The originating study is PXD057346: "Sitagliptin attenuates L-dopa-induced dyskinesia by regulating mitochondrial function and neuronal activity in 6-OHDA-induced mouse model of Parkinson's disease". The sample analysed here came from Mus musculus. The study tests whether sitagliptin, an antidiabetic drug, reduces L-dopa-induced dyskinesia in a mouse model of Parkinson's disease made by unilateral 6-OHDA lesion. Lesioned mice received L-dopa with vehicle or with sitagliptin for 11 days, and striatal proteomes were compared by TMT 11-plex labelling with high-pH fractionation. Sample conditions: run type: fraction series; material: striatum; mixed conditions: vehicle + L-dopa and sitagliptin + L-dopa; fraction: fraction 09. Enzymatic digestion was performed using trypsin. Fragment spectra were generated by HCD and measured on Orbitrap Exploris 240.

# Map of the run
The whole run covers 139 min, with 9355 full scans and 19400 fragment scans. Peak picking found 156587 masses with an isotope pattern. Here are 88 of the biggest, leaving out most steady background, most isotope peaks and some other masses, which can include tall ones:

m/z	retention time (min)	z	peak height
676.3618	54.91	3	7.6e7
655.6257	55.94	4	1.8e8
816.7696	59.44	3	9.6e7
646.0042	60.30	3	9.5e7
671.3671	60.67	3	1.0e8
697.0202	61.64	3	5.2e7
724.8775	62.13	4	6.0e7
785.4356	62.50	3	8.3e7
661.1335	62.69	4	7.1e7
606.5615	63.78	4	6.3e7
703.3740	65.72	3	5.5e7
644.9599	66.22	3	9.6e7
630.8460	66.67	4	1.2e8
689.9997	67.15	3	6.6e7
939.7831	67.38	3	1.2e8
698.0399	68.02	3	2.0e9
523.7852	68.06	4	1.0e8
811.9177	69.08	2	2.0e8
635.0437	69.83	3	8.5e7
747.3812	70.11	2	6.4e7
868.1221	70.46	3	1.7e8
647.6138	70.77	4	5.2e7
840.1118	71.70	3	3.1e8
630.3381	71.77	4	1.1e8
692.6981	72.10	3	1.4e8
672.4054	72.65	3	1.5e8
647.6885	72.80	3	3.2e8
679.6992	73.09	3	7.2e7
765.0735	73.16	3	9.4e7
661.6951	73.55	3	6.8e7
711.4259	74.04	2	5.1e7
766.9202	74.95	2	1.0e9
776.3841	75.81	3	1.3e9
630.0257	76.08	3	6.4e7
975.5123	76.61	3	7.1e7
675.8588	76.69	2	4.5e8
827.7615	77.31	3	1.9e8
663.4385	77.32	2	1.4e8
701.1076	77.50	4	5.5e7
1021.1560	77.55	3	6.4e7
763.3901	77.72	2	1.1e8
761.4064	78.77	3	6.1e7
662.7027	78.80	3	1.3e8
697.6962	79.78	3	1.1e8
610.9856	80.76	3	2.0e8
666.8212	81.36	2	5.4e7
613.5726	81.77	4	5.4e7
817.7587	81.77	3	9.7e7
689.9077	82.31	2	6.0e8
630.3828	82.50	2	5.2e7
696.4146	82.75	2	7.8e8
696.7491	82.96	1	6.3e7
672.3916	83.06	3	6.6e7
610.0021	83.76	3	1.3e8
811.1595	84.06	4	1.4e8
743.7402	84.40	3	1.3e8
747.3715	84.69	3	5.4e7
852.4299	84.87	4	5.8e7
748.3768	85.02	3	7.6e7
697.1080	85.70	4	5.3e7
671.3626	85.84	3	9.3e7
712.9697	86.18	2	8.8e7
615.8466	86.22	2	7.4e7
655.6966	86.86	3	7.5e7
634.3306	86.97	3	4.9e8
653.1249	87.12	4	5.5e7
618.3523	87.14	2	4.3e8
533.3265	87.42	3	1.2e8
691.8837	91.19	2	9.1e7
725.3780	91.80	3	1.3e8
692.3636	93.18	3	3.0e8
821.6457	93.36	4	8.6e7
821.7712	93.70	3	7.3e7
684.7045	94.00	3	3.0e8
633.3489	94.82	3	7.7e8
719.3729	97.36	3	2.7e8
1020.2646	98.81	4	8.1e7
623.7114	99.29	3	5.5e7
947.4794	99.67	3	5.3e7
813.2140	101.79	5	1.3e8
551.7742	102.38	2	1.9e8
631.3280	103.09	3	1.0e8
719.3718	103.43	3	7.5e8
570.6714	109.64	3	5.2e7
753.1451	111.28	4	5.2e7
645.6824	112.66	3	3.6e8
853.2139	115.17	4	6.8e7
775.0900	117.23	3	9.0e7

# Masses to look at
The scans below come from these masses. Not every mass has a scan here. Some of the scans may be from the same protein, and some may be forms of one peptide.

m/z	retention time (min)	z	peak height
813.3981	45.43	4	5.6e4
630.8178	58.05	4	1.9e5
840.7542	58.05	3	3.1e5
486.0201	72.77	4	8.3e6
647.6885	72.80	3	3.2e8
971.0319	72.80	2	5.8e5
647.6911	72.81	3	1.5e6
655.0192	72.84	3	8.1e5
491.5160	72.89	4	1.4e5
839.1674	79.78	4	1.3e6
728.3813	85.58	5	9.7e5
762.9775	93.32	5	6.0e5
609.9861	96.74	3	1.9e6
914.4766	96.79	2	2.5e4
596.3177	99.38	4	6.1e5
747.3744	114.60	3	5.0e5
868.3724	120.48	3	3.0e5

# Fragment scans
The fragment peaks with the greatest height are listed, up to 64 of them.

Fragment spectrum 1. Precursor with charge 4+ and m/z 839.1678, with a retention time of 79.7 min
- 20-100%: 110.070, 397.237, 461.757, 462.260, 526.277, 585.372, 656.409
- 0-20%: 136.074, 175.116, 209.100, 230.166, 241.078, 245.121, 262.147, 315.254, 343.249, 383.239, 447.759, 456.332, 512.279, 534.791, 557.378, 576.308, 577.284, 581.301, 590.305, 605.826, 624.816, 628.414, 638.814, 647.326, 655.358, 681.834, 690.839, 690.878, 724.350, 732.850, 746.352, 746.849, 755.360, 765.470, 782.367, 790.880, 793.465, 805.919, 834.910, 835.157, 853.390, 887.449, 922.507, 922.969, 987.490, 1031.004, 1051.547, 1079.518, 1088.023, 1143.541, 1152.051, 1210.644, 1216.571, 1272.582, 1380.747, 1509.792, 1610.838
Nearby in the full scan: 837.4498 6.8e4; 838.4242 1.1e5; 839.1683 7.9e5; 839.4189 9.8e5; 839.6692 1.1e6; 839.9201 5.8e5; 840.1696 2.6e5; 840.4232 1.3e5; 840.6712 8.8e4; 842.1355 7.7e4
Potential peptides:
- (+229.16)-LLEAHEEQNSEAYTEAVK(+229.16)EFDSISR	near certain
Source protein: Beta-soluble NSF attachment protein (Napb, P28663)
Assignments: b4 = 656.409, imm(H) = 110.070, y4 = 462.260, b3 = 585.372, b5^2 = 397.237, b6^2 = 461.757, b7^2 = 526.277, b8^2 = 590.305, y14^2 = 922.969, b5 = 793.465, y13^2 = 887.449, tag ion = 230.166, y12^2 = 805.919, y16^2 = 1031.004, y17^2 = 1088.023, y1 = 175.116, b6 = 922.507, y10^2 = 690.878, y15^2 = 987.490, b9^2 = 647.326, y6 = 724.350, y7 = 853.390, b2 = 456.332, b1 = 343.249, a5 = 765.470, y8 = 1210.644, y18-NH3^2 = 1143.541, imm(Y) = 136.074, a4 = 628.414, b10-H2O^2 = 681.834, y8^2 = 605.826, b7 = 1051.547, b12-NH3^2 = 782.367, b11-NH3^2 = 746.849, b9-NH3^2 = 638.814, y18^2 = 1152.051, y19^2 = 1216.571, y10 = 1380.747, b11-H2O^2 = 746.352, b10^2 = 690.839, parent-NH3^4 = 834.910, y17-NH3^2 = 1079.518, a3 = 557.378, b12^2 = 790.880, y2-NH3 = 245.121, y12 = 1610.838, b11^2 = 755.360, y5 = 577.284, y9^2 = 655.358, AH internal = 209.100, y11 = 1509.792, y20-NH3^2 = 1272.582, parent-NH3^4 iso1 = 835.157, a1 = 315.254, b8-H2O^2 = 581.301, y2 = 262.147

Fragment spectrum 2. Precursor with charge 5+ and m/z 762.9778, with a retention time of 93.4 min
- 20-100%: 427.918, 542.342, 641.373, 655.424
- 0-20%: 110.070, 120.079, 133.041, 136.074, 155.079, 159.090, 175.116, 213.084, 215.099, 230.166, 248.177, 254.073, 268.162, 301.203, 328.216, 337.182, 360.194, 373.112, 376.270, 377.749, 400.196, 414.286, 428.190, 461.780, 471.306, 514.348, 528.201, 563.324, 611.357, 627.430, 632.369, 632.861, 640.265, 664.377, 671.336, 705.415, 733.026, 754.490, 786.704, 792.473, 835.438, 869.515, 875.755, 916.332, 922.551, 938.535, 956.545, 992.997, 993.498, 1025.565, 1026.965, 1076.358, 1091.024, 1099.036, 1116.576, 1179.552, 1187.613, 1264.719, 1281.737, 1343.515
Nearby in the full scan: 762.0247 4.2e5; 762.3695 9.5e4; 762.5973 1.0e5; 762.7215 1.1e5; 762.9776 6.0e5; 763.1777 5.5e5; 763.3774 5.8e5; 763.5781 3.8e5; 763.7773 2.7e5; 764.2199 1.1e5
Potential peptides:
- (+229.16)-ALGALVDSC(+57.02)APGLC(+57.02)PDWESWDPRK(+229.16)PVDNAR	near certain
Source protein: Filamin-B (Flnb, Q80X90)
Assignments: y9^2 = 641.373, b5 = 655.424, b4 = 542.342, y9^3 = 427.918, y9-NH3^2 = 632.861, PG internal = 155.079, y3 = 360.194, b6 = 754.490, imm(C(cam)) = 133.041, b7 = 869.515, y16^2 = 1099.036, PGL internal = 268.162, tag ion = 230.166, PRK(+229.16)PVD internal = 922.551, y14^2 iso1 = 993.498, VD internal = 215.099, PGLC(+57.02) internal = 428.190, b3 = 471.306, y1 = 175.116, y9 = 1281.737, y16^3 = 733.026, y14^2 = 992.997, a5 = 627.430, PD internal = 213.084, y6 = 671.336, a4 = 514.348, b8 = 956.545, y12^2 = 835.438, y9-H2O^2 = 632.369, PGLC(+57.02)PD internal = 640.265, PDWE internal = 528.201, b9 = 1116.576, b8-H2O = 938.535, y9-NH3 = 1264.719, b1 = 301.203, C(+57.02)PD internal = 373.112, b2 = 414.286, imm(W) = 159.090, b10 = 1187.613

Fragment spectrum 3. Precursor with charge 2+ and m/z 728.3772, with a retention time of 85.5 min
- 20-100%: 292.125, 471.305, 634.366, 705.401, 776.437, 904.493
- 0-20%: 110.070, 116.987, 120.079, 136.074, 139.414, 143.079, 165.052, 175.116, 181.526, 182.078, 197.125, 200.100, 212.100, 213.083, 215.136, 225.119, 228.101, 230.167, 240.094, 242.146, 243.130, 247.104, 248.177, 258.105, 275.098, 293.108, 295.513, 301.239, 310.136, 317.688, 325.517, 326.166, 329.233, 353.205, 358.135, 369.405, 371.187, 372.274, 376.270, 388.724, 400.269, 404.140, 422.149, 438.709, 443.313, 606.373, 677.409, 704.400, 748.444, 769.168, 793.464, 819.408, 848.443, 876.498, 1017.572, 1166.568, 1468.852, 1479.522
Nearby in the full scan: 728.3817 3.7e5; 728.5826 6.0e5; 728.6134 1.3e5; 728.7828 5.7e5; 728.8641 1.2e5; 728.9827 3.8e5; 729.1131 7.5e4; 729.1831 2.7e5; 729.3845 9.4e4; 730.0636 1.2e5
Potential peptides:
- (+229.16)-VAAYAAQLEQY	near certain
Source protein: Beta-soluble NSF attachment protein (Napb, P28663)
Assignments: b5 = 705.401, b4 = 634.366, b6 = 776.437, b7 = 904.493, b3 = 471.305, y2-H2O = 292.125, y2-NH3 = 293.108, tag ion = 230.167, imm(Y) = 136.074, b2 = 400.269, a7 = 876.498, a4 = 606.373, y1 = 182.078, b1 = 329.233, EQ-H2O internal = 240.094, LE-CO internal = 215.136, AQ internal = 200.100, LE internal = 243.130, a5 = 677.409, a6 = 748.444, a1 = 301.239, QLE internal = 371.187, LE-H2O internal = 225.119, QL internal = 242.146, a3 = 443.313, AA internal = 143.079, b8 = 1017.572, y2 = 310.136, y3-NH3 = 422.149, a2 = 372.274, EQ internal = 258.105

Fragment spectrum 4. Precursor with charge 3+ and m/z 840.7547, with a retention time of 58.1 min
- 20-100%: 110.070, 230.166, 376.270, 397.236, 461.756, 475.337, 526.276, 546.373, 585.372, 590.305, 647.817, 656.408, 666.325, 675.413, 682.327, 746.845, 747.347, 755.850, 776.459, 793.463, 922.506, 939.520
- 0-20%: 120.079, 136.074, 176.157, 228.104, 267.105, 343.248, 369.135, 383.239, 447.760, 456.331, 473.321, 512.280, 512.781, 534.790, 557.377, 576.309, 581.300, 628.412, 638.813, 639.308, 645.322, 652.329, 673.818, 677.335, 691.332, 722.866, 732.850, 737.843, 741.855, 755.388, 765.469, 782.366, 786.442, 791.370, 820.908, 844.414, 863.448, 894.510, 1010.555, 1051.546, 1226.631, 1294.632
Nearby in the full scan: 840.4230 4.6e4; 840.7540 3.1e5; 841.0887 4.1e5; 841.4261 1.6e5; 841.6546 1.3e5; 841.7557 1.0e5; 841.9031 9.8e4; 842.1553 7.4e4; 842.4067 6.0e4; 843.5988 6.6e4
Against scan 1, the neutral mass is about 833.40 Da lighter. Recurring here: scan 1's b4, b5, b5^2, b6, b6^2, b7, b7^2 and b8^2.
Potential peptides:
- (+229.16)-LLEAHEEQN(+0.98)SEAYTEAVK(+229.16)	near certain
Source protein: Beta-soluble NSF attachment protein (Napb, P28663)
Assignments: b4 = 656.408, imm(H) = 110.070, b3 = 585.372, y1 = 376.270, y5 = 776.459, y3 = 546.373, b6^2 = 461.756, b9^2 = 647.817, b7^2 = 526.276, y2 = 475.337, tag ion = 230.166, b5^2 = 397.236, y4 = 675.413, y6 = 939.520, b5 = 793.463, b11-H2O^2 iso1 = 747.347, b10-H2O^2 = 682.327, b6 = 922.506, b8^2 = 590.305, b11-H2O^2 = 746.845, b11^2 = 755.850, y7 = 1010.555, a5 = 765.469, b10^2 = 691.332, b12^2 = 791.370, b7 = 1051.546, b2 = 456.331, b1 = 343.248, imm(Y) = 136.074, b9-NH3^2 = 639.308, a4 = 628.412, y9 = 1226.631, b12-H2O^2 = 782.366, b9-H2O^2 = 638.813, b9 = 1294.632, a6 = 894.510, HE internal = 267.105, b8-H2O^2 = 581.300, a3 = 557.377

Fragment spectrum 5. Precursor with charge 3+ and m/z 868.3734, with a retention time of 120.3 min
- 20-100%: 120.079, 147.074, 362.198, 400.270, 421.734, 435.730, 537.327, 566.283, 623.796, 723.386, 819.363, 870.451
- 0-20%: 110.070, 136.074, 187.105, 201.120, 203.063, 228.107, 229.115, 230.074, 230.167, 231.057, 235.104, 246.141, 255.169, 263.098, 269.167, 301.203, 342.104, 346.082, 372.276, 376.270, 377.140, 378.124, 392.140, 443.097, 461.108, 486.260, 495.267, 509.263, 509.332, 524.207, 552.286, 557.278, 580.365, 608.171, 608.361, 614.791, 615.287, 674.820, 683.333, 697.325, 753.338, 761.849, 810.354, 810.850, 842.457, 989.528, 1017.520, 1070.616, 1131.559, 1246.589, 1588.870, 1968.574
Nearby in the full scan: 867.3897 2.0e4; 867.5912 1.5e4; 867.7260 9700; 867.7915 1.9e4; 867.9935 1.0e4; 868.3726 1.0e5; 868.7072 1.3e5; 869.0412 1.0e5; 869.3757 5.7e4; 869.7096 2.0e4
Potential peptides:
- (+229.16)-AVHADFFNDFEDLFDDDDVQ	near certain
Source protein: COP9 signalosome complex subunit 9 (Cops9, Q3U898)
Assignments: b5^2 = 362.198, b9^2 = 623.796, imm(F) = 120.079, y1 = 147.074, b5 = 723.386, b6^2 = 435.730, b2 = 400.270, b12^2 = 819.363, b3 = 537.327, b8^2 = 566.283, b6 = 870.451, DDD internal = 346.082, b9-NH3^2 = 615.287, b3^2 = 269.167, b7 = 1017.520, DDDD internal = 461.108, b7^2 = 509.263, DD internal = 231.057, b4 = 608.361, DF internal = 263.098, y2 = 246.141, b1 = 301.203, b12-NH3^2 = 810.850, a3 = 509.332, ND internal = 230.074, b8 = 1131.559, b9 = 1246.589, b11^2 = 761.849, a2 = 372.276, b11-NH3^2 = 753.338, FND internal = 377.140, DF-CO internal = 235.104, b8-H2O^2 = 557.278, DD-CO internal = 203.063, a6 = 842.457, tag ion = 230.167, FDD internal = 378.124, imm(H) = 110.070, a7 = 989.528, b9-H2O^2 = 614.791, b10^2 = 697.325, b12-H2O^2 = 810.354, a4 = 580.365, DFFN internal = 524.207, DFE internal = 392.140, y2-NH3 = 229.115

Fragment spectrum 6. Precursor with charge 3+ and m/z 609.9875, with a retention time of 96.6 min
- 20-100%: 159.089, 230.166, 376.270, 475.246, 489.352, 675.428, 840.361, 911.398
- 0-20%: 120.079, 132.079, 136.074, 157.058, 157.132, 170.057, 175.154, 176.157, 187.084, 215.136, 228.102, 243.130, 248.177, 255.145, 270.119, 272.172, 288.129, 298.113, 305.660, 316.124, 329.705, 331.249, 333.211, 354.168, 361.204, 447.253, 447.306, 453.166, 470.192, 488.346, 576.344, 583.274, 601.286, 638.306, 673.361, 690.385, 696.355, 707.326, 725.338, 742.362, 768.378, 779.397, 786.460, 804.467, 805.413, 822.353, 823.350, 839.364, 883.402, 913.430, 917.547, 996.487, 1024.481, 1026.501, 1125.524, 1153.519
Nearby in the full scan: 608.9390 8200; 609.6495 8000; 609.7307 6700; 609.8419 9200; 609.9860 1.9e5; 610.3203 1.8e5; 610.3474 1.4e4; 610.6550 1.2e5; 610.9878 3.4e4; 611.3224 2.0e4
Potential peptides:
- (+229.16)-MNYSDAIEWLK(+229.16)	near certain
Source protein: Asparagine--tRNA ligase, cytoplasmic (Nars1, Q8BP47)
Assignments: b5 = 840.361, y1 = 376.270, y2 = 489.352, b6 = 911.398, imm(W) = 159.089, b2 = 475.246, y3 = 675.428, tag ion = 230.166, y4 = 804.467, imm(Y) = 136.074, b3 = 638.306, b8 = 1153.519, b7 = 1024.481, a6 = 883.402, b4 = 725.338, b1 = 361.204, y4-H2O = 786.460, y3-NH3^2 = 329.705, EW-CO internal = 288.129, b4-H2O = 707.326, EW-H2O internal = 298.113, a7 = 996.487, b5-H2O = 822.353, IE internal = 243.130, IE-CO internal = 215.136, a1 = 333.211, EW internal = 316.124, a8 = 1125.524, a2 = 447.253, y5 = 917.547

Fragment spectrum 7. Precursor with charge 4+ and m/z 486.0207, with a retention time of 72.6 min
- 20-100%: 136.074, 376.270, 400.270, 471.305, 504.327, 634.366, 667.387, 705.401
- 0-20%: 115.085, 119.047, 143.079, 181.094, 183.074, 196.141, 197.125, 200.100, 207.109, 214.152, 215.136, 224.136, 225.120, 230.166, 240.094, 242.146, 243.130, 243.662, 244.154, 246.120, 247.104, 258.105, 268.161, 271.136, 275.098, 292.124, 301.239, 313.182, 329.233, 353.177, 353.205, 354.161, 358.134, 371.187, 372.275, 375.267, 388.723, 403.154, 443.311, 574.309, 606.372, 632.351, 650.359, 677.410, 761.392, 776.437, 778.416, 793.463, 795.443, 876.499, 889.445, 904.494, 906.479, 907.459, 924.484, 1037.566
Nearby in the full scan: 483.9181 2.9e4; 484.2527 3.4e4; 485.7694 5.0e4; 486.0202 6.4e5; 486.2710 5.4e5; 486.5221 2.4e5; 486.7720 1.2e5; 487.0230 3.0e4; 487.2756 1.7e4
Compared with scan 3, the neutral mass is about 485.31 Da heavier. Shared peaks include that scan's b1, b2, b3, b4, b5, b6 and b7. Moved by the same mass: that scan's y1 to 667.387 (y3 here), y2 to 795.443 (y4 here).
Potential peptides:
- (+229.16)-VAAYAAQLEQYQK(+229.16)	near certain
Source protein: Beta-soluble NSF attachment protein (Napb, P28663)
Assignments: imm(Y) = 136.074, b3 = 471.305, b4 = 634.366, y1 = 376.270, b5 = 705.401, y2 = 504.327, b2 = 400.270, y3 = 667.387, b6 = 776.437, AQ internal = 200.100, tag ion = 230.166, b7 = 904.494, a4 = 606.372, b1 = 329.233, y4-NH3 = 778.416, y4 = 795.443, QLE internal = 371.187, y5 = 924.484, a3 = 443.311, AAQ internal = 271.136, LE internal = 243.130, EQ-H2O internal = 240.094, QL-CO internal = 214.152, AA internal = 143.079, EQ internal = 258.105, LE-H2O internal = 225.120, a1 = 301.239, LE-CO internal = 215.136, y2-NH3^2 = 244.154, AQL internal = 313.182, QY internal = 292.124, AA-CO internal = 115.085, y7-H2O^2 = 574.309, a2 = 372.275, y3-NH3 = 650.359, a5 = 677.410, QLE-H2O internal = 353.177, y6 = 1037.566, y5-NH3 = 907.459, QL internal = 242.146, y5-H2O = 906.479, a7 = 876.499

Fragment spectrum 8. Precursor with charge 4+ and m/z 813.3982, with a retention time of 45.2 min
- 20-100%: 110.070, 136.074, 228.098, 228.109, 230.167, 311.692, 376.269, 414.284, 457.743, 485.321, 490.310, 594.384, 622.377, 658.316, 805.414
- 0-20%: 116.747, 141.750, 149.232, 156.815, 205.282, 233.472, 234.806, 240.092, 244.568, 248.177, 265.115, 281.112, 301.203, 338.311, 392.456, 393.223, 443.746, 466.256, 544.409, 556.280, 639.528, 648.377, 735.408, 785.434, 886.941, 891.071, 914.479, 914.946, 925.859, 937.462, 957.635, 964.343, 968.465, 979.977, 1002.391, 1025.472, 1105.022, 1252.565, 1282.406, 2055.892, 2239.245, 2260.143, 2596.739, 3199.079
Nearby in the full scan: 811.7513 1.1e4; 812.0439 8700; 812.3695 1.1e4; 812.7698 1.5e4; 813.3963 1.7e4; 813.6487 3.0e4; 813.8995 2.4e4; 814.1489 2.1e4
Potential peptides:
- (+229.16)-AIAHYEQSADYYK(+229.16)GEESN(+0.98)SSANK(+229.16)	very likely
Source protein: Beta-soluble NSF attachment protein (Napb, P28663) (or a close relative)
Assignments: b3 = 485.321, b4 = 622.377, imm(H) = 110.070, b4^2 = 311.692, imm(Y) = 136.074, tag ion = 230.167, b6^2 = 457.743, y1 = 376.269, b2 = 414.284, b10^2 = 658.316, y2 = 490.310, a4 = 594.384, y11^2 = 805.414, b6 = 914.479, y10 = 1252.565, y4 = 648.377, y13^2 = 968.465, b8-H2O^2 = 556.280, b5 = 785.434, y7 = 937.462, y5 = 735.408, y12^2 = 886.941, b5^2 = 393.223, y16^2 = 1105.022, b1 = 301.203

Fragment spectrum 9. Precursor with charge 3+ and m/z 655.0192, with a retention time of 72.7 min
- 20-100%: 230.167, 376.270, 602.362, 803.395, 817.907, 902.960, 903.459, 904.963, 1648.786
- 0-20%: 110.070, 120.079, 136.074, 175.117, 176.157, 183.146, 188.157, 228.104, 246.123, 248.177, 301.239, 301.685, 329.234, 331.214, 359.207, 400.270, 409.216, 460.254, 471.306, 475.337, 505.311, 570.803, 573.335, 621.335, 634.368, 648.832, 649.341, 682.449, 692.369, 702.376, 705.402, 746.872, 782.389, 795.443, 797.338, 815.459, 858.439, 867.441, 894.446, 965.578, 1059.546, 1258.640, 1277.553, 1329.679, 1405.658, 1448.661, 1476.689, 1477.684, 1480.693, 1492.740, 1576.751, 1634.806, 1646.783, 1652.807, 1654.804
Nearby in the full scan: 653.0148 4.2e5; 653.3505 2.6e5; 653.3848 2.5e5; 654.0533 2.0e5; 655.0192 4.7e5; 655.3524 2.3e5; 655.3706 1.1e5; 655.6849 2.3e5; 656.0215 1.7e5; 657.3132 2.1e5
Against scan 7, this peptide measures about 21.98 Da heavier. Recurring here: that scan's b1, b2, b3, b4, b5, y1 and y4. Shifted by that mass: that scan's y6 to 1059.546.
Potential peptides:
- (+229.16)-VAAYAAQLEQYQK(+229.16) plus a sodium ion in place of a proton (+21.982 Da), site not determined	very likely
Source protein: Beta-soluble NSF attachment protein (Napb, P28663)
Assignments: tag ion = 230.167, y1 = 376.270, y12^2 = 817.907, a1 = 301.239, b1 = 329.234, imm(Y) = 136.074, b3 = 471.306, y11^2 = 782.389, b2 = 400.270, y9 = 1329.679, b4 = 634.368, y10 = 1492.740, y8 = 1258.640, y6 = 1059.546, parent-NH3^3 = 649.341, y12 = 1634.806, y10^2 = 746.872, b5 = 705.402, y4 = 795.443

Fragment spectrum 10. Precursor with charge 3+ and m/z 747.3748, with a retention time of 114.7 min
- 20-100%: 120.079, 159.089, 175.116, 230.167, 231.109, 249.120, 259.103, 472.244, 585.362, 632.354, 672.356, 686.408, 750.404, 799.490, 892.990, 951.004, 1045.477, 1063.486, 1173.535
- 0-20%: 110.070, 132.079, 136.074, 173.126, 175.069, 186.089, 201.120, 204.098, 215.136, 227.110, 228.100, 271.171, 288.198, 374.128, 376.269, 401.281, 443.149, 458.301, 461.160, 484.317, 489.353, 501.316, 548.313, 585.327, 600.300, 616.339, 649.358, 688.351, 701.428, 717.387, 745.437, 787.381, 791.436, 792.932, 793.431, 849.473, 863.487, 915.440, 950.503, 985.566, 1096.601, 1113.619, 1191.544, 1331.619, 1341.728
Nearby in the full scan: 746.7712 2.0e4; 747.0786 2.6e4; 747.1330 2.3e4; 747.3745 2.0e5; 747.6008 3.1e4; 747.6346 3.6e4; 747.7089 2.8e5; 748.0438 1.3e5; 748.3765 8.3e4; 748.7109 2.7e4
Potential peptides:
- EFDSISRLDQWLTTM(+15.99)LLR	near certain
Source protein: Beta-soluble NSF attachment protein (Napb, P28663)
Assignments: imm(W) = 159.089, y6-CH4SO = 686.408, imm(F) = 120.079, a2 = 249.120, y7-CH4SO = 799.490, y1 = 175.116, b9-H2O = 1045.477, y5-CH4SO = 585.362, y6 = 750.404, b9 = 1063.486, b2-H2O = 259.103, b10-H2O = 1173.535, SRLD internal = 472.244, y9-CH4SO = 1113.619, b10 = 1191.544, y8-CH4SO = 985.566, y2-NH3 = 271.171, y7 = 863.487, SI internal = 201.120, y4-CH4SO = 484.317, SI-CO internal = 173.126, y3 = 401.281, y5 = 649.358, y4 = 548.313, y11-CH4SO = 1341.728, b3-H2O = 374.128, LT internal = 215.136, b4-H2O = 461.160, y2 = 288.198

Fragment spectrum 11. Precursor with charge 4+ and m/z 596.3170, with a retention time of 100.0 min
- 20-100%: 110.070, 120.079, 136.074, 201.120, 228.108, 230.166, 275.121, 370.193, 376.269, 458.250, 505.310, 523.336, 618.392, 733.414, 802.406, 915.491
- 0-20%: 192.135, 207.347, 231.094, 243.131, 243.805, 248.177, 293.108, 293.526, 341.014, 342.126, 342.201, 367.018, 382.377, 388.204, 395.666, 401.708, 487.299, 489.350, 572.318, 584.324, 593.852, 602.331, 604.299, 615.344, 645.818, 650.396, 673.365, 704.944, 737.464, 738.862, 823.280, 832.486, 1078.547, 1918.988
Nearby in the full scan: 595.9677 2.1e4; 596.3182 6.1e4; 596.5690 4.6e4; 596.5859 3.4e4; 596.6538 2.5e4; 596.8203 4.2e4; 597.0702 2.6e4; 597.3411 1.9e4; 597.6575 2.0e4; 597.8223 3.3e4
Potential peptides:
- HHITIAEIYETELVDIEK(+229.16)	near certain
Source protein: Beta-soluble NSF attachment protein (Napb, P28663)
Assignments: y1 = 376.269, y2 = 505.310, imm(Y) = 136.074, b7 = 802.406, y4 = 733.414, tag ion = 230.166, b8 = 915.491, y3 = 618.392, imm(H) = 110.070, b2 = 275.121, b8^2 = 458.250, b3-H2O = 370.193, y2-H2O = 487.299, YE internal = 293.108, b3 = 388.204, ET internal = 231.094, y5 = 832.486, b6 = 673.365, b7^2 = 401.708, b5 = 602.331, b5-H2O = 584.324, b9 = 1078.547, EI internal = 243.131, b10^2 = 604.299, b11-H2O^2 = 645.818

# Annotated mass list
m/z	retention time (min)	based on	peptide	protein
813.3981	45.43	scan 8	(+229.16)-AIAHYEQSADYYK(+229.16)GEESN(+0.98)SSANK(+229.16)	Napb (or a close relative)
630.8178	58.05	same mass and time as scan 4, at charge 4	(+229.16)-LLEAHEEQN(+0.98)SEAYTEAVK(+229.16)	Napb
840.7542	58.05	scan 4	(+229.16)-LLEAHEEQN(+0.98)SEAYTEAVK(+229.16)	Napb
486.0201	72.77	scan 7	(+229.16)-VAAYAAQLEQYQK(+229.16)	Napb
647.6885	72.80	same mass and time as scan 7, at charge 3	(+229.16)-VAAYAAQLEQYQK(+229.16)	Napb
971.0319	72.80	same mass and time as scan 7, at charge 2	(+229.16)-VAAYAAQLEQYQK(+229.16)	Napb
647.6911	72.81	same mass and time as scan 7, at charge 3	(+229.16)-VAAYAAQLEQYQK(+229.16)	Napb
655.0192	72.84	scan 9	(+229.16)-VAAYAAQLEQYQK(+229.16) with a sodium ion in place of a proton (+21.982 Da) (unlocalised)	Napb
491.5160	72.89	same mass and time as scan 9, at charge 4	(+229.16)-VAAYAAQLEQYQK(+229.16) and a sodium ion in place of a proton (+21.982 Da), position not fixed by the fragments	Napb
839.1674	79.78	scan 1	(+229.16)-LLEAHEEQNSEAYTEAVK(+229.16)EFDSISR	Napb
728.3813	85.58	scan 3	(+229.16)-VAAYAAQLEQY	Napb
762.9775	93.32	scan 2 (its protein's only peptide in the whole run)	(+229.16)-ALGALVDSC(+57.02)APGLC(+57.02)PDWESWDPRK(+229.16)PVDNAR	Flnb (rests on one peptide)
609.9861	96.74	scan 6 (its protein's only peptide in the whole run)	(+229.16)-MNYSDAIEWLK(+229.16)	Nars1 (rests on one peptide)
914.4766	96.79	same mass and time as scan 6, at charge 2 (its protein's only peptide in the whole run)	(+229.16)-MNYSDAIEWLK(+229.16)	Nars1 (rests on one peptide)
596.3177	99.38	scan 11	HHITIAEIYETELVDIEK(+229.16)	Napb
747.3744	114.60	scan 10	EFDSISRLDQWLTTM(+15.99)LLR	Napb
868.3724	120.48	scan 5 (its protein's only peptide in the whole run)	(+229.16)-AVHADFFNDFEDLFDDDDVQ	Cops9 (rests on one peptide)

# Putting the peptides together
- Scans 1, 3, 4, 7, 8, 9, 10 and 11: 7 peptides of Beta-soluble NSF attachment protein (Napb, P28663). These scans cover residues 123-163, 168-180 and 247-282 of its 298 residues. 1 of the peptides could also come from a close relative.